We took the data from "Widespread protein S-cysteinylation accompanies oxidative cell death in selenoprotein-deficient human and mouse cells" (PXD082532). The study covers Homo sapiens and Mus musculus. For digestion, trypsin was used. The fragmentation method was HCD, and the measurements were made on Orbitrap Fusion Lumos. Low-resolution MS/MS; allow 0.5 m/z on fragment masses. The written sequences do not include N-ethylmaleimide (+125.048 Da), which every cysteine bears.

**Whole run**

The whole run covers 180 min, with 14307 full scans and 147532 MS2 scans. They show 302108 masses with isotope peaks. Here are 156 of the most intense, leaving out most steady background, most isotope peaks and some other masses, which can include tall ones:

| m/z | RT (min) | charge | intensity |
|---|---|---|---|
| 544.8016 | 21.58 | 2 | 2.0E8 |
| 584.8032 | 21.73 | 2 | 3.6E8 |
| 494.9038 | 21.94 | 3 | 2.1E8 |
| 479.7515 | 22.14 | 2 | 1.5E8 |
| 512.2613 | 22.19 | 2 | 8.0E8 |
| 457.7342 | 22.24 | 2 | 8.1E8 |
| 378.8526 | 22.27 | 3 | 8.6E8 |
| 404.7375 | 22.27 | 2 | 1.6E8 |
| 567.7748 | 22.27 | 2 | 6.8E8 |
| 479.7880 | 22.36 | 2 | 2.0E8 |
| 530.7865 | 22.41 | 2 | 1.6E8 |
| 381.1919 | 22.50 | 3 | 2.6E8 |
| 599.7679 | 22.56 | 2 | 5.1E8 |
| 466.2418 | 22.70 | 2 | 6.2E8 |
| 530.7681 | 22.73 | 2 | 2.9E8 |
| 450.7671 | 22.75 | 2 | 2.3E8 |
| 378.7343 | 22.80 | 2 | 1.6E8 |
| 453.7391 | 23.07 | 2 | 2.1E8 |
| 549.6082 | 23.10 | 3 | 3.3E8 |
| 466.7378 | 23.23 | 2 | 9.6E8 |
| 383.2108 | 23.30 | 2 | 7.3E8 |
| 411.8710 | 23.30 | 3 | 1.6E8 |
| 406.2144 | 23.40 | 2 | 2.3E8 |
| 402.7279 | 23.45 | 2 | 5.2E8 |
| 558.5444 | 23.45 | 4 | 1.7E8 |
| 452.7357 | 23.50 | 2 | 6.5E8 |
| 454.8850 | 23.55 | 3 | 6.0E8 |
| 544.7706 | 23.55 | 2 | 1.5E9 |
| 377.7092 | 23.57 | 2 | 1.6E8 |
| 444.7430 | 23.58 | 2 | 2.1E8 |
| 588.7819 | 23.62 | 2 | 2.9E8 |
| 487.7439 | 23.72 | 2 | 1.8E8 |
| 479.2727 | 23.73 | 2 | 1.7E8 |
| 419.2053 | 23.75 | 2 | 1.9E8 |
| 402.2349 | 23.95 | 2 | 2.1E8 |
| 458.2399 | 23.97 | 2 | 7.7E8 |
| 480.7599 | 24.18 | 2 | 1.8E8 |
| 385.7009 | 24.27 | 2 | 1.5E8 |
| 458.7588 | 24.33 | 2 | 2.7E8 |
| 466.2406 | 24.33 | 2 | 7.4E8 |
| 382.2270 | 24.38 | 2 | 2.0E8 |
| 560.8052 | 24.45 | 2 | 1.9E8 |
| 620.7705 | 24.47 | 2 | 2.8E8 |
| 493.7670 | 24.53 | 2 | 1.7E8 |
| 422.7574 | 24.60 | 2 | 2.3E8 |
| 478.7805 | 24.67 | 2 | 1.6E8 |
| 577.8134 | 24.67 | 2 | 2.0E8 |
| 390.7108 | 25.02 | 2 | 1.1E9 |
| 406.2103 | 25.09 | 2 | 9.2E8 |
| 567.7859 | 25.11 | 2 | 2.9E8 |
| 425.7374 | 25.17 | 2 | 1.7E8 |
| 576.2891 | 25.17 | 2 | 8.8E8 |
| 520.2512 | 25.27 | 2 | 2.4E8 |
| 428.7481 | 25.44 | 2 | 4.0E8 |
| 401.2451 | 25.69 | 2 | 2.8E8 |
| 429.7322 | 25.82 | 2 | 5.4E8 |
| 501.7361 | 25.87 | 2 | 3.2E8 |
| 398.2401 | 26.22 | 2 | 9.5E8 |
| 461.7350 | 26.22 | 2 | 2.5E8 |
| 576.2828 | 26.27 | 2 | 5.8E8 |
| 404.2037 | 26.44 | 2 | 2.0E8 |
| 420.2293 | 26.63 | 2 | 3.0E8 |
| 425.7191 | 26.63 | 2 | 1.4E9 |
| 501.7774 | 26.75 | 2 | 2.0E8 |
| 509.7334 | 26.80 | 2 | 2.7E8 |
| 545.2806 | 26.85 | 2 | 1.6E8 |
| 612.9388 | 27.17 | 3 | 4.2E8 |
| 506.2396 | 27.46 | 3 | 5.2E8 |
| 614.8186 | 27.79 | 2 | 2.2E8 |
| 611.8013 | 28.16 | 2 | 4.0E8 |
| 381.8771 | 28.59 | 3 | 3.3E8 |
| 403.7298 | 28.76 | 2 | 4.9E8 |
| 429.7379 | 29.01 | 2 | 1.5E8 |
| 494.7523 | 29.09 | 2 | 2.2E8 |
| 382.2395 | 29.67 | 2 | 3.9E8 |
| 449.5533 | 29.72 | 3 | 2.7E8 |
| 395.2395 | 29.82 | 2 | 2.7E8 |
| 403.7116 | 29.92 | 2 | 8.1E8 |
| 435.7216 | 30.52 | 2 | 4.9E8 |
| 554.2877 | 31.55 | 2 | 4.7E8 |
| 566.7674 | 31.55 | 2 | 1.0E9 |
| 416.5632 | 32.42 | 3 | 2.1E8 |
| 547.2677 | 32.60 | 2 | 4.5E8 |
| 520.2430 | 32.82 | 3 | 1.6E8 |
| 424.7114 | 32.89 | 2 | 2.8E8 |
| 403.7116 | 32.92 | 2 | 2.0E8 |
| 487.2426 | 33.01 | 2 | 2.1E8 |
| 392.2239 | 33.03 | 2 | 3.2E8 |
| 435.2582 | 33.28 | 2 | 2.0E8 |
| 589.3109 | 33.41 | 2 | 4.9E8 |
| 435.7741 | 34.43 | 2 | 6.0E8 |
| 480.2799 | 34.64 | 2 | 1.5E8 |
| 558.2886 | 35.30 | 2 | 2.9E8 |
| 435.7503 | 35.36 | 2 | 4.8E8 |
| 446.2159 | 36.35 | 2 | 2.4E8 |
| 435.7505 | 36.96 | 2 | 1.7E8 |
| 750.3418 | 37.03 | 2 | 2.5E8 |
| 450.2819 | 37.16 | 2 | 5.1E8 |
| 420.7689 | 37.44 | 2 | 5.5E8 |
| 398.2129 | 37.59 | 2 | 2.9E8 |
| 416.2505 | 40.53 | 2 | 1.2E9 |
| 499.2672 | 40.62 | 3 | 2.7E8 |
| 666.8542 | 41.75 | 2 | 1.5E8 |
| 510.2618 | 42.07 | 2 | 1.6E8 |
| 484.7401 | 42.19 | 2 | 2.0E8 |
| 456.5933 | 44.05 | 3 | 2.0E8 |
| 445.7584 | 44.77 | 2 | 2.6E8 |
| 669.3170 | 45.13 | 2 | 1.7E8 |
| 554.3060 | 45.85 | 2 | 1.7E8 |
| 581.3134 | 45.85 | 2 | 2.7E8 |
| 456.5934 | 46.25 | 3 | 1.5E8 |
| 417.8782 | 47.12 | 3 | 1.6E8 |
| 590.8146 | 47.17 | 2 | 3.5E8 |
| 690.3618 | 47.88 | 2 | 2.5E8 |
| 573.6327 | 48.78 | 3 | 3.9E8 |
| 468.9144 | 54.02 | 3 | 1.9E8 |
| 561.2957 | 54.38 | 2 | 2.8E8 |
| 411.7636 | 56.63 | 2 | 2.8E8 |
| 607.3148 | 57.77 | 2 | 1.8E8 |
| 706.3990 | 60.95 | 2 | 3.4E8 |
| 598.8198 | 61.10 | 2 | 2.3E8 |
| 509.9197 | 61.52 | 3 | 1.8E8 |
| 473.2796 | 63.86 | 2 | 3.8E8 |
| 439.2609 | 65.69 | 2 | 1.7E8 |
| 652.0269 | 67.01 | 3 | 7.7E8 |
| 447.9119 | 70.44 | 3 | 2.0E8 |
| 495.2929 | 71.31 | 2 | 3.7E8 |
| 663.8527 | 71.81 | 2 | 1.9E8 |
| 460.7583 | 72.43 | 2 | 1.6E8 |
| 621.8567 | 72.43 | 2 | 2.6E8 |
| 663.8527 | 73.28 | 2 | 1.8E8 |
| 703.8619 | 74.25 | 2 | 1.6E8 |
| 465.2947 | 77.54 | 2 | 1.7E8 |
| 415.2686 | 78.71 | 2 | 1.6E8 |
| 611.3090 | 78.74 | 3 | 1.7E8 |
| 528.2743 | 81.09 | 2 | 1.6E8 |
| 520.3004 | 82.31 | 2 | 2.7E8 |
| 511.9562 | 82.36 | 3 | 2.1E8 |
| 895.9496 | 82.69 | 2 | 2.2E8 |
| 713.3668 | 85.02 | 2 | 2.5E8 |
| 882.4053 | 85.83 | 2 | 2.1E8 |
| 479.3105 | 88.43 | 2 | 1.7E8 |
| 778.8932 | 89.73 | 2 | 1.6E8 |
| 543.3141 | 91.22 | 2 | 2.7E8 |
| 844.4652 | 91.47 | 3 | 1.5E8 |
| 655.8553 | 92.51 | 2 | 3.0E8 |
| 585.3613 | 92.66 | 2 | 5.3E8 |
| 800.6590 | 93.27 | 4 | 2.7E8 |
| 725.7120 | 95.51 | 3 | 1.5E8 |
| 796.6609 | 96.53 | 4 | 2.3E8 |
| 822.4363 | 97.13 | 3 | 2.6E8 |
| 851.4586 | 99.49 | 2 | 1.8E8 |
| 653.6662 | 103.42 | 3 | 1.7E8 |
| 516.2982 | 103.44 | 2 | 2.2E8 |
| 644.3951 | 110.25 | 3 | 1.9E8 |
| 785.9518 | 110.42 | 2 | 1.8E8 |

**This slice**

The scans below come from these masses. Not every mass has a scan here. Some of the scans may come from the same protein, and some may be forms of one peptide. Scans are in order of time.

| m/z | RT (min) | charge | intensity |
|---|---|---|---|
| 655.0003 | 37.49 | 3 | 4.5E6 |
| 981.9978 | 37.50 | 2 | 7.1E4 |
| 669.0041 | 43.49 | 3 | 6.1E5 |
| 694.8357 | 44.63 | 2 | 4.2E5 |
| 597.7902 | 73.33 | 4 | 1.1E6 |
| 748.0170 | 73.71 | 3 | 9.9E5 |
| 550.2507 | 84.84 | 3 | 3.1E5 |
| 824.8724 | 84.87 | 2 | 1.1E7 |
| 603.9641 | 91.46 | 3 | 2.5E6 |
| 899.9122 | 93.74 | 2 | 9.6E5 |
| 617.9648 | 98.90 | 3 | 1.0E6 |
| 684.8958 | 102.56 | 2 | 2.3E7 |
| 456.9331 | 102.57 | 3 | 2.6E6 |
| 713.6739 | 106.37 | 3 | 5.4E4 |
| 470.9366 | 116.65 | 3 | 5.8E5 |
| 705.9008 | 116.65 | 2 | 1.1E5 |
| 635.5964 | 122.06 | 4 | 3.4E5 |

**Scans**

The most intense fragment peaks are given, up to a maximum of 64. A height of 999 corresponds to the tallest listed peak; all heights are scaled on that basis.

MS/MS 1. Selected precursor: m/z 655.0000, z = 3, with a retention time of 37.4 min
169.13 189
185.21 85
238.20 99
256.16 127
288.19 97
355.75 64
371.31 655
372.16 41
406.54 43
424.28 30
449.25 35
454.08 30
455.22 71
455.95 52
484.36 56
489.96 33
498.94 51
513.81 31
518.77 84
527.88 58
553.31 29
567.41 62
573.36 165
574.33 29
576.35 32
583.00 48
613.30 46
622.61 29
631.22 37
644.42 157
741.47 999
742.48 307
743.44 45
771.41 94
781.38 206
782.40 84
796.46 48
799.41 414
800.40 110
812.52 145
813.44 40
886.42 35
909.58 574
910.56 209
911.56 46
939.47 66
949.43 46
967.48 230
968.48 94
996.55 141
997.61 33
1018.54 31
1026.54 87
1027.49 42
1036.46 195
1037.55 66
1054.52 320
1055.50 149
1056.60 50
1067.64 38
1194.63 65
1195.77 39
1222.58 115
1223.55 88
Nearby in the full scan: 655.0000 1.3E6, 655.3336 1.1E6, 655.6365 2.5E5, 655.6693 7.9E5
Peak annotations: 288.19 is y2, 371.31 is y7++, 455.22 is y9++, 498.94 is y10++, 518.77 is b10-H2O++, 527.88 is b10++, 567.41 is b11-H2O++, 573.36 is y5, 574.33 is y5 iso1, 576.35 is b11++, 583.00 is y12++, 613.30 is b5-H2O, 631.22 is b5, 644.42 is y6, 741.47 is y7, 742.48 is y7 iso1, 771.41 is a7, 781.38 is b7-H2O, 799.41 is b7, 800.40 is b7 iso1, 812.52 is y8, 813.44 is y8 iso1, 909.58 is y9, 910.56 is y9 iso1, 949.43 is b9-H2O, 967.48 is b9, 968.48 is b9 iso1, 996.55 is y10, 997.61 is y10 iso1, 1026.54 is a10, 1036.46 is b10-H2O, 1037.55 is b10-H2O iso1, 1054.52 is b10, 1055.50 is b10 iso1, 1067.64 is y11, 1222.58 is b12, 1223.55 is b12 iso1
Peptide matches:
  EESREPAPASPAPAGVEIR (near certain)

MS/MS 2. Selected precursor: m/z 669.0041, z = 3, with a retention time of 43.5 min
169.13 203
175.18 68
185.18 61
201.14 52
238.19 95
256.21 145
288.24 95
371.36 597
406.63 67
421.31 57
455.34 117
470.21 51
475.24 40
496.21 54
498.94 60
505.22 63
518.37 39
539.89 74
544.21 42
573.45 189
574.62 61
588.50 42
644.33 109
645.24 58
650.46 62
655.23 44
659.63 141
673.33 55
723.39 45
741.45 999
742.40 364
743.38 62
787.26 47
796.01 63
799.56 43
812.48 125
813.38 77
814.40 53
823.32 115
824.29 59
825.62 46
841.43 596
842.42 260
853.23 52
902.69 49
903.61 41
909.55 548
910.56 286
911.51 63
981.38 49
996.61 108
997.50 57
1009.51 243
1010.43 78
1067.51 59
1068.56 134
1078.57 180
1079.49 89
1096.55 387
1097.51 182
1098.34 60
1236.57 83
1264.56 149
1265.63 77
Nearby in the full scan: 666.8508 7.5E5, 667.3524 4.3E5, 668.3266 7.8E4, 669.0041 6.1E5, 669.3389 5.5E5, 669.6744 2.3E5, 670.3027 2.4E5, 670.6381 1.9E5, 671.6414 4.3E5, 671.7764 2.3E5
Relative to scan 1, this peptide measures about 42.01 Da heavier. Shared peaks include scan 1's y7, y7++, y8, y9, y9++, y10, y10++ and y11. Shifted by that mass: that scan's b5 to 673.33, b7 to 841.43, b9 to 1009.51, b10 to 1096.55, b12 to 1264.56.
Peak annotations: 175.18 is y1, 288.24 is y2, 371.36 is y7++, 421.31 is b7++, 455.34 is y9++, 498.94 is y10++, 505.22 is b9++, 544.21 is b4, 573.45 is y5, 574.62 is y5 iso1, 644.33 is y6, 645.24 is y6 iso1, 655.23 is b5-H2O, 673.33 is b5, 741.45 is y7, 742.40 is y7 iso1, 812.48 is y8, 823.32 is b7-H2O, 841.43 is b7, 842.42 is b7 iso1, 853.23 is y17++, 909.55 is y9, 910.56 is y9 iso1, 996.61 is y10, 997.50 is y10 iso1, 1009.51 is b9, 1010.43 is b9 iso1, 1067.51 is y11, 1068.56 is a10, 1078.57 is b10-H2O, 1079.49 is b10-H2O iso1, 1096.55 is b10, 1097.51 is b10 iso1, 1236.57 is a12, 1264.56 is b12, 1265.63 is b12 iso1
Peptide matches:
  [Acetyl]-EESREPAPASPAPAGVEIR (toss-up)

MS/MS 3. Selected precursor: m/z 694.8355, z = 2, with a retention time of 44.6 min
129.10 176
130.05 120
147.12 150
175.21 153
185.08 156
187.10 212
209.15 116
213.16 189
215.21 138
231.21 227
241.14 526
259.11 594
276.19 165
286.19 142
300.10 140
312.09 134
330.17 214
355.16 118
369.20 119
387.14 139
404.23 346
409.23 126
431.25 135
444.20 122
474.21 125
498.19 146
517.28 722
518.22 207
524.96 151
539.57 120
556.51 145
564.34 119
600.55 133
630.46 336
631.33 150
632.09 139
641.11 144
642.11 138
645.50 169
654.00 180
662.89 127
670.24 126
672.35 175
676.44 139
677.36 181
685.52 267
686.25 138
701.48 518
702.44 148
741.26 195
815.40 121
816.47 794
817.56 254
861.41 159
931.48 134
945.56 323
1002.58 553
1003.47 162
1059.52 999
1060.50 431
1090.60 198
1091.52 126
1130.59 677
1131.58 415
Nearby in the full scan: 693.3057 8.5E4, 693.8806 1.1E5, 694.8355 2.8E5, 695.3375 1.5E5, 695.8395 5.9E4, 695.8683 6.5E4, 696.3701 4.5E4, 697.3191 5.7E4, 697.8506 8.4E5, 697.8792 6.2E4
Peak annotations: 175.21 is y1, 231.21 is a2, 241.14 is b2-H2O, 259.11 is b2, 276.19 is y2, 312.09 is b3-H2O, 330.17 is b3, 369.20 is b4-H2O, 387.14 is b4, 404.23 is y3, 444.20 is b5, 517.28 is y4, 518.22 is y4 iso1, 630.46 is y5, 631.33 is y5 iso1, 670.24 is b7-H2O, 701.48 is y6, 702.44 is y6 iso1, 741.26 is b8-H2O, 816.47 is y7, 817.56 is y7 iso1, 945.56 is y8, 1002.58 is y9, 1003.47 is y9 iso1, 1059.52 is y10, 1060.50 is y10 iso1, 1130.59 is y11, 1131.58 is y11 iso1
Peptide matches:
  [Acetyl]-TDAGGEDAILQTR (likely)

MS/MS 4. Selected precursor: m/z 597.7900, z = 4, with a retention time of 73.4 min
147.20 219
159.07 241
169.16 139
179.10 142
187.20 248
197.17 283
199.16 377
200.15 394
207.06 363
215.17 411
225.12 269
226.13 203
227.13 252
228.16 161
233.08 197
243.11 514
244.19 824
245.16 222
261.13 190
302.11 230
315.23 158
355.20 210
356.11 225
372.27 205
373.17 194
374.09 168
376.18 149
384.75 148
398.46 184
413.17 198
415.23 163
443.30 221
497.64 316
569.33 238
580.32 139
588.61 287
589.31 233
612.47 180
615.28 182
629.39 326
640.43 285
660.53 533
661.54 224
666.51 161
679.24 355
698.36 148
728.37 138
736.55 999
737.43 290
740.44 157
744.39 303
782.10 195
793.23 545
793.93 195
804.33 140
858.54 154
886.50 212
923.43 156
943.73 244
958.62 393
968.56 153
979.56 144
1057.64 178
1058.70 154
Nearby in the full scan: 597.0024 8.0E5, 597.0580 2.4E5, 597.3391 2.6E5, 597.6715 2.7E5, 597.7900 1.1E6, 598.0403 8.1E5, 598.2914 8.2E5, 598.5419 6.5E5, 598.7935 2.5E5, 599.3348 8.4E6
Peak annotations: 147.20 is y1, 159.07 is imm W, 215.17 is a2, 225.12 is b2-H2O, 227.13 is y2-NH3, 243.11 is b2, 244.19 is y2, 315.23 is y5++, 355.20 is y3-NH3, 356.11 is b3-H2O, 372.27 is y3, 443.30 is y4, 629.39 is y5, 666.51 is b12++, 679.24 is y12++, 736.55 is y13++, 744.39 is y6, 793.23 is y14++, 804.33 is b7, 943.73 is y17++, 958.62 is y8, 1057.64 is y9
Peptide matches:
  [Acetyl]-EAMEDGEIDGNKVTLDWAKPK (likely)

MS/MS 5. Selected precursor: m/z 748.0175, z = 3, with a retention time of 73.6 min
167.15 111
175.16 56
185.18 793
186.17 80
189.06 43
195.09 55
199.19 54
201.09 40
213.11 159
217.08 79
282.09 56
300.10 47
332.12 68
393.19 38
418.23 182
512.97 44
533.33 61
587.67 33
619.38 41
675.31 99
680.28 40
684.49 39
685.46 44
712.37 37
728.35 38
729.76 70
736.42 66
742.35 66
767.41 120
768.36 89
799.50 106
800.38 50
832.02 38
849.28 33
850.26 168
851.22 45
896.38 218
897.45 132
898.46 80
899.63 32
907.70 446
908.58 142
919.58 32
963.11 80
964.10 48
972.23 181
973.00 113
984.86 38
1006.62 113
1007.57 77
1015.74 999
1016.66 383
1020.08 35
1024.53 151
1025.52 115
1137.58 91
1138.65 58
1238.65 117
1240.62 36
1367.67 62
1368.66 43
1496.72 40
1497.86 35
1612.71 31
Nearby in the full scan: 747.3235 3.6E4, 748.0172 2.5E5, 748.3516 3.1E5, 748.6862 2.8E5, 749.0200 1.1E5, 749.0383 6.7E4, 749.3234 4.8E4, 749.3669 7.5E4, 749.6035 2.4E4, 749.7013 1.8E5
Peak annotations: 175.16 is y1, 185.18 is a2, 195.09 is b2-H2O, 213.11 is b2, 282.09 is b3-H2O, 300.10 is b3, 418.23 is y4, 512.97 is y9++, 533.33 is y5, 675.31 is y12-H2O++, 680.28 is y6, 684.49 is y12++, 728.35 is b7-H2O, 767.41 is y7, 799.50 is y14++, 850.26 is y15++, 896.38 is y8, 897.45 is y8 iso1, 907.70 is y16++, 963.11 is y17-H2O++, 972.23 is y17++, 984.86 is b18++, 1006.62 is y18-H2O++ or y9-H2O, 1015.74 is y18++, 1024.53 is y9, 1025.52 is y9 iso1, 1137.58 is y10, 1138.65 is y10 iso1, 1238.65 is y11, 1367.67 is y12, 1368.66 is y12 iso1, 1496.72 is y13, 1497.86 is y13 iso1
Peptide matches:
  [Acetyl]-GLSEDTTEETLKESFDGSVR (likely)

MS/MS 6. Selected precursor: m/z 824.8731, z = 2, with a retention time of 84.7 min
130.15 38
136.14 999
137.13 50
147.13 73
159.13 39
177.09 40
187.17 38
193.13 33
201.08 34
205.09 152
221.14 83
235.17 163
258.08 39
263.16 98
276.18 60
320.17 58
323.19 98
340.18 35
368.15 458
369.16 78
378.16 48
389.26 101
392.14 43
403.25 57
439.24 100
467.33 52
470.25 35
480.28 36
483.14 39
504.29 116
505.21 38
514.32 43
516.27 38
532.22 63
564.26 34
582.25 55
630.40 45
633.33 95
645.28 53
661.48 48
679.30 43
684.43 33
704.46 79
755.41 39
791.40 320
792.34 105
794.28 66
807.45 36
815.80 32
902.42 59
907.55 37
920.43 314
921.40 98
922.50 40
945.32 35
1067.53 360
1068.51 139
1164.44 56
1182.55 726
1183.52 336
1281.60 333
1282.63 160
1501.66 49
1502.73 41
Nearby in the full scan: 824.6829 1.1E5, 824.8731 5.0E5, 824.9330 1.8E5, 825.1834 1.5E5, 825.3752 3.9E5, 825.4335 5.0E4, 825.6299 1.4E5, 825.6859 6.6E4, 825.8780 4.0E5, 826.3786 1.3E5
Peak annotations: 130.15 is y1-NH3, 136.14 is imm Y, 147.13 is y1, 177.09 is a2, 187.17 is b2-H2O, 205.09 is b2, 258.08 is y2-H2O, 276.18 is y2, 340.18 is a3, 368.15 is b3, 369.16 is b3 iso1, 389.26 is y3, 439.24 is a4, 467.33 is b4, 504.29 is y4, 505.21 is y4 iso1, 564.26 is b5-H2O, 582.25 is b5, 633.33 is y5, 704.46 is y6, 791.40 is y7, 792.34 is y7 iso1, 902.42 is y8-H2O, 920.43 is y8, 921.40 is y8 iso1, 945.32 is b8, 1067.53 is y9, 1068.51 is y9 iso1, 1164.44 is y10-H2O, 1182.55 is y10, 1183.52 is y10 iso1, 1281.60 is y11, 1282.63 is y11 iso1, 1501.66 is y13
Peptide matches:
  FGYVDFESAEDLEK (near certain)

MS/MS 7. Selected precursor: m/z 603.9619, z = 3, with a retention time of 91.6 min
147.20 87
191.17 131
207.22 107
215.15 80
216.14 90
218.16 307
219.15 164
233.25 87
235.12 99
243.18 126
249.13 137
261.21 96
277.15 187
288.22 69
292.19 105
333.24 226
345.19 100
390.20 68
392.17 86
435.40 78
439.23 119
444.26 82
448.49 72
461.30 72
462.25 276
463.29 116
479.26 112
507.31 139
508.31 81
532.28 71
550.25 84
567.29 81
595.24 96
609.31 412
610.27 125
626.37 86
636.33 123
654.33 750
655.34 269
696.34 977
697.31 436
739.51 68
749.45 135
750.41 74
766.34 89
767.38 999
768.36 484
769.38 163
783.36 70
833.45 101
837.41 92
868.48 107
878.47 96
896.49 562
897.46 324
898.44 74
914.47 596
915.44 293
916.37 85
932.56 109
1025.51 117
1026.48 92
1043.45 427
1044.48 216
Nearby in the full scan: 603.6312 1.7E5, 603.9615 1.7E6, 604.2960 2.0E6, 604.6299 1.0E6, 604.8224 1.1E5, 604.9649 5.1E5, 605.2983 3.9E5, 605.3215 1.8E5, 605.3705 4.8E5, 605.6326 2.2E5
Peak annotations: 147.20 is y1, 216.14 is b2, 218.16 is y2, 333.24 is y3, 444.26 is y4-H2O, 462.25 is y4, 463.29 is y4 iso1, 479.26 is a5, 507.31 is b5, 609.31 is y5, 610.27 is y5 iso1, 626.37 is a6, 636.33 is b6-H2O, 654.33 is b6, 655.34 is b6 iso1, 696.34 is y6, 697.31 is y6 iso1, 749.45 is b7-H2O or y7-H2O, 767.38 is y7 or b7, 878.47 is b8-H2O, 896.49 is b8, 897.46 is b8 iso1, 914.47 is y8, 915.44 is y8 iso1, 1025.51 is b9-H2O or y9-H2O, 1043.45 is y9, 1044.48 is y9 iso1
Peptide matches:
  SKGYAFIEFASFEDAK (near certain)

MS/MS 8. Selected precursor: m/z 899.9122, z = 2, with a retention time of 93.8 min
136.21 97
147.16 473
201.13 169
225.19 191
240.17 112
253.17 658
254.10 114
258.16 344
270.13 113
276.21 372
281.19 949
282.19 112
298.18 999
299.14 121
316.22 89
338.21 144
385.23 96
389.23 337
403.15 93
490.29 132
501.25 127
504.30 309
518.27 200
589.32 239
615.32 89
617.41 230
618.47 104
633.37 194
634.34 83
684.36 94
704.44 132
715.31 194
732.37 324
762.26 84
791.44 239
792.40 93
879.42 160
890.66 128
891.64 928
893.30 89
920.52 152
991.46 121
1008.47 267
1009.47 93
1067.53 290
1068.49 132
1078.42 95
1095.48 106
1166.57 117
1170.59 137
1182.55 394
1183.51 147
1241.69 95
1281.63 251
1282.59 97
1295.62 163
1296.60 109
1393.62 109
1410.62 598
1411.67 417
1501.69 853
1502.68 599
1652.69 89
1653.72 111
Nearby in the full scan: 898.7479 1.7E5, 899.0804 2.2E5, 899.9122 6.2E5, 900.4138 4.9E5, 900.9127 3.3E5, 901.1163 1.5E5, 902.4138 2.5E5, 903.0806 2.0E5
Peak annotations: no assignments
Peptide matches: no reliable match

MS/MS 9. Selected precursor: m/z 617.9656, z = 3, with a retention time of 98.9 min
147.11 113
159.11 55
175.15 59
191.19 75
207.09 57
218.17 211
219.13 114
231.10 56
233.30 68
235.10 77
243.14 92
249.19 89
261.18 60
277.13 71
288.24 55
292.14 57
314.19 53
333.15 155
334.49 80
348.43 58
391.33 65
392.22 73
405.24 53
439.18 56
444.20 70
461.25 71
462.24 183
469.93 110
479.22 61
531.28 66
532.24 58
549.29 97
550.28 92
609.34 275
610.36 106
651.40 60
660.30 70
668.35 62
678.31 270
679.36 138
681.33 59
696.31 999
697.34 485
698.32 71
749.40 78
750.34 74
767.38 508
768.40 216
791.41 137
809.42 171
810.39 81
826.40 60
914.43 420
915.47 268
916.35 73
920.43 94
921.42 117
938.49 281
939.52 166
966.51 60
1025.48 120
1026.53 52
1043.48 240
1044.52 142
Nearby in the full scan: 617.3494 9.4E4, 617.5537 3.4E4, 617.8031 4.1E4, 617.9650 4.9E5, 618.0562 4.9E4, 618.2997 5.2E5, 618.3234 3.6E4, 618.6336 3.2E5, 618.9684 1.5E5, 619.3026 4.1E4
Compared with scan 7, this peptide measures about 42.01 Da heavier. The peaks in common include scan 7's y1, y2, y3, y4, y5, y8 and y9. Shifted by that mass: scan 7's b5 to 549.29, b8 to 938.49.
Peak annotations: 147.11 is y1, 218.17 is y2, 333.15 is y3, 405.24 is b7++, 444.20 is y4-H2O, 462.24 is y4, 469.93 is b8++, 531.28 is b5-H2O, 549.29 is b5, 609.34 is y5, 610.36 is y5 iso1, 668.35 is a6, 678.31 is b6-H2O or y6-H2O, 696.31 is y6 or b6, 749.40 is y7-H2O, 767.38 is y7, 768.40 is y7 iso1, 791.41 is b7-H2O, 809.42 is b7, 810.39 is b7 iso1, 914.43 is y8, 915.47 is y8 iso1, 920.43 is b8-H2O, 921.42 is b8-NH3, 938.49 is b8, 939.52 is b8 iso1, 1025.48 is y9-H2O, 1026.53 is y9-H2O iso1, 1043.48 is y9, 1044.52 is y9 iso1
Peptide matches:
  [Acetyl]-SKGYAFIEFASFEDAK (toss-up)

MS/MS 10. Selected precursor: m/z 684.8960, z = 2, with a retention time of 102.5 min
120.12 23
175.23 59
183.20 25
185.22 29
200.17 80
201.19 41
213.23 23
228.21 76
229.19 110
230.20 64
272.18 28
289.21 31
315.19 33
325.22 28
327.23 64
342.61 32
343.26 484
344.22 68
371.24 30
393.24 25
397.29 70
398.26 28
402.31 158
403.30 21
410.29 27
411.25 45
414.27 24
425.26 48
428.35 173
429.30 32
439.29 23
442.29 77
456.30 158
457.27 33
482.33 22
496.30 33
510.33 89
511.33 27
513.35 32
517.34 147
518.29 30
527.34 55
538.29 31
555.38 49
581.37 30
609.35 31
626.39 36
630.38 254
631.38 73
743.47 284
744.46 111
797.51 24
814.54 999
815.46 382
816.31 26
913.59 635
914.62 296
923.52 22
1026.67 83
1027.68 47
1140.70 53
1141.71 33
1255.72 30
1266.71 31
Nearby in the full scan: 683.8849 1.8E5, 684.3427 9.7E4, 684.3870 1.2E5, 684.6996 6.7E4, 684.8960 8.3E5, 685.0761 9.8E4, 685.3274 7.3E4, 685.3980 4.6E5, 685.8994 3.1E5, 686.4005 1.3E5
Peak annotations: 175.23 is y1, 229.19 is b2, 272.18 is y2-NH3, 289.21 is y2, 315.19 is a3, 325.22 is b3-H2O, 343.26 is b3, 402.31 is y3, 403.30 is y3 iso1, 428.35 is a4, 439.29 is b4-NH3, 456.30 is b4, 457.27 is b4 iso1, 517.34 is y4, 518.29 is y4 iso1, 527.34 is a5, 538.29 is b5-NH3, 555.38 is b5, 609.35 is b6-NH3, 626.39 is b6, 630.38 is y5, 631.38 is y5 iso1, 743.47 is y6, 744.46 is y6 iso1, 797.51 is y7-NH3, 814.54 is y7, 815.46 is y7 iso1, 913.59 is y8, 914.62 is y8 iso1, 1026.67 is y9, 1027.68 is y9 iso1, 1140.70 is y10, 1141.71 is y10 iso1, 1255.72 is y11
Peptide matches:
  LDNLVAILDINR (near certain)

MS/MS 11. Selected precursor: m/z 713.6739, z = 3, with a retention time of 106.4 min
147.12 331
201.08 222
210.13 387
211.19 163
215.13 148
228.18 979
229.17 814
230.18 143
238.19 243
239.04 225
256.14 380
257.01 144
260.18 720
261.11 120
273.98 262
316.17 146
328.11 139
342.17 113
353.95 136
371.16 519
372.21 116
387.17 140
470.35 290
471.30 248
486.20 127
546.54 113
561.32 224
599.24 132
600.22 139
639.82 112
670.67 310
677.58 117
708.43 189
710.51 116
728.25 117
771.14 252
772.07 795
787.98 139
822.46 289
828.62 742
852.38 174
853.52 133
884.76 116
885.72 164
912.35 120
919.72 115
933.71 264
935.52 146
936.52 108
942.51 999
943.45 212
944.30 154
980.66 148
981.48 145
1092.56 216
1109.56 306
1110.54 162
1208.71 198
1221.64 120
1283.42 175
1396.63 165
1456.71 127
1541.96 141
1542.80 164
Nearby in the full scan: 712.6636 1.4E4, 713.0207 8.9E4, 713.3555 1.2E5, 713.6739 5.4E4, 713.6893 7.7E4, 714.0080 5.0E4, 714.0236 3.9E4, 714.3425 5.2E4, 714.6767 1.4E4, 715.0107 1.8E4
Peak annotations: 147.12 is y1, 256.14 is b3-H2O, 260.18 is y2, 273.98 is b3, 387.17 is b4, 486.20 is b5, 561.32 is y4, 599.24 is b6, 708.43 is y5, 771.14 is y13++, 822.46 is y6, 933.71 is y16++, 935.52 is y7, 936.52 is y7 iso1, 1221.64 is y10
Peptide matches:
  GDTLVLGDM[Oxidation]DGNLNFWDLK (near certain)

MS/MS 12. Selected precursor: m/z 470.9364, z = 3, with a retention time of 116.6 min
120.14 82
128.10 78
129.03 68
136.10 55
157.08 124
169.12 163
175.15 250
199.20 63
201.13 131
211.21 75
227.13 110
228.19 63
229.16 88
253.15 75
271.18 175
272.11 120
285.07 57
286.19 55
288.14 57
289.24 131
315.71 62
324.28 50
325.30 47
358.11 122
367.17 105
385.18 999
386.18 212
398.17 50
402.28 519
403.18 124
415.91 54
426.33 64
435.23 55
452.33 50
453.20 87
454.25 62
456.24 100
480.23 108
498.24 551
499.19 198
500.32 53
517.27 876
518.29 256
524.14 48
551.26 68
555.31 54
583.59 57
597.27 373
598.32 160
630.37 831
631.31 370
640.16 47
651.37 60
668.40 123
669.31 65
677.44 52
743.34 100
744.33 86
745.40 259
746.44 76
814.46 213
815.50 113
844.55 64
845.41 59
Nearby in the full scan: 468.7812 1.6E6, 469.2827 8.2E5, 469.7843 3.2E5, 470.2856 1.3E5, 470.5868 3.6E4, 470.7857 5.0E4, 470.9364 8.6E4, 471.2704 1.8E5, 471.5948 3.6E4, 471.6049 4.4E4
Compared with scan 10, the neutral mass is about 42.01 Da heavier. Shared peaks include scan 10's y1, y2, y3, y4, y5, y6 and y7. Moved by the same mass: scan 10's b2 to 271.18, b3 to 385.18, b4 to 498.24, b5 to 597.27, b6 to 668.40.
Peak annotations: 128.10 is a1, 157.08 is y1-H2O, 175.15 is y1, 253.15 is b2-H2O, 271.18 is b2, 289.24 is y2, 315.71 is y5++, 367.17 is b3-H2O, 385.18 is b3, 386.18 is b3 iso1, 402.28 is y3, 403.18 is y3 iso1, 480.23 is b4-H2O, 498.24 is b4, 499.19 is b4 iso1, 517.27 is y4, 518.29 is y4 iso1, 597.27 is b5, 598.32 is b5 iso1, 630.37 is y5, 631.31 is y5 iso1, 651.37 is b6-NH3, 668.40 is b6, 669.31 is b6 iso1, 743.34 is y6, 814.46 is y7, 815.50 is y7 iso1
Peptide matches:
  [Acetyl]-LDNLVAILDINR (very likely)

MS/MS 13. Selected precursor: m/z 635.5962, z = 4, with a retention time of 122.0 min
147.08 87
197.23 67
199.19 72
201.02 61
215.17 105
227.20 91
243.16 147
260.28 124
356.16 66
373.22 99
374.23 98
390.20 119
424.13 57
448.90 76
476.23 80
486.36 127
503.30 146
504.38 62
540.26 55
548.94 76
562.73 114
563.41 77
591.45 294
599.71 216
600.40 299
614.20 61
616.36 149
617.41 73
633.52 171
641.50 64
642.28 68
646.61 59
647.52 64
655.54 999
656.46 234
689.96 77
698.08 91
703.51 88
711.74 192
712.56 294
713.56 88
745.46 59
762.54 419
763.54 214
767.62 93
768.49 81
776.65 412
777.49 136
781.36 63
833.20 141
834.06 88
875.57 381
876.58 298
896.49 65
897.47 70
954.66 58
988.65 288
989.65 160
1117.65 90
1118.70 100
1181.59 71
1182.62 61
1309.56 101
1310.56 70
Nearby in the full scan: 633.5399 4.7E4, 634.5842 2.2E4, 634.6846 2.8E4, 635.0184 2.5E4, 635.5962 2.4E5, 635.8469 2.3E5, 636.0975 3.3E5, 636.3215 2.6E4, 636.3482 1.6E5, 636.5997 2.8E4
Peak annotations: 147.08 is y1, 243.16 is y2-NH3, 260.28 is y2, 373.22 is y3, 448.90 is b8++, 476.23 is b4, 486.36 is y4, 562.73 is b9++, 591.45 is b10++, 616.36 is y10++ or y5-NH3, 633.52 is y5, 655.54 is b11++, 711.74 is b12++, 745.46 is y6-NH3, 762.54 is y6, 763.54 is y6 iso1, 767.62 is b13-H2O++, 776.65 is b13++, 781.36 is b7, 833.20 is b14++, 875.57 is y7, 896.49 is b8, 988.65 is y8, 989.65 is y8 iso1, 1117.65 is y9, 1181.59 is b10, 1182.62 is b10 iso1, 1309.56 is b11, 1310.56 is b11 iso1
Peptide matches:
  KPLHYAADCGQLEILEFLLLK (near certain)

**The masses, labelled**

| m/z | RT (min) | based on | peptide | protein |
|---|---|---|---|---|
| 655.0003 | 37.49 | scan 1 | EESREPAPASPAPAGVEIR | DPYSL3 |
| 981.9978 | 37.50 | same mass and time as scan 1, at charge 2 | EESREPAPASPAPAGVEIR | DPYSL3 |
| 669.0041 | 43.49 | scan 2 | [Acetyl]-EESREPAPASPAPAGVEIR (uncertain) | DPYSL3, if the peptide is right |
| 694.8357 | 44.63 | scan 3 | [Acetyl]-TDAGGEDAILQTR (uncertain) | ATG3, if the peptide is right |
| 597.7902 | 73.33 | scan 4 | [Acetyl]-EAMEDGEIDGNKVTLDWAKPK (uncertain) | NCL, if the peptide is right |
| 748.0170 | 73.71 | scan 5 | [Acetyl]-GLSEDTTEETLKESFDGSVR (uncertain) | NCL, if the peptide is right |
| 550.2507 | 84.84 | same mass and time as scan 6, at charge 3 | FGYVDFESAEDLEK | NCL |
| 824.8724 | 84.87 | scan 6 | FGYVDFESAEDLEK | NCL |
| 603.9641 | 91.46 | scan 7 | SKGYAFIEFASFEDAK | NCL |
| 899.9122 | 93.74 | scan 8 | unknown | - |
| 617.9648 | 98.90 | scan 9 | [Acetyl]-SKGYAFIEFASFEDAK (uncertain) | NCL, if the peptide is right |
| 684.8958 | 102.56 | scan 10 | LDNLVAILDINR | TKT |
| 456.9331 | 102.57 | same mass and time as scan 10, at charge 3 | LDNLVAILDINR | TKT |
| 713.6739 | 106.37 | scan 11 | GDTLVLGDM[Oxidation]DGNLNFWDLK | WDR11 |
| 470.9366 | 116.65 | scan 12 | [Acetyl]-LDNLVAILDINR | TKT |
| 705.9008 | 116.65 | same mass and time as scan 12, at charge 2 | [Acetyl]-LDNLVAILDINR | TKT |
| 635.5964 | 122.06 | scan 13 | KPLHYAADCGQLEILEFLLLK | MTPN |

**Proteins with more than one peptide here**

- Scans 6 and 7: 2 peptides of Nucleolin (NCL, P19338, Homo sapiens). These scans cover residues 349-362 and 522-537 of its 710 residues. Scans 4, 5 and 9 may belong here too.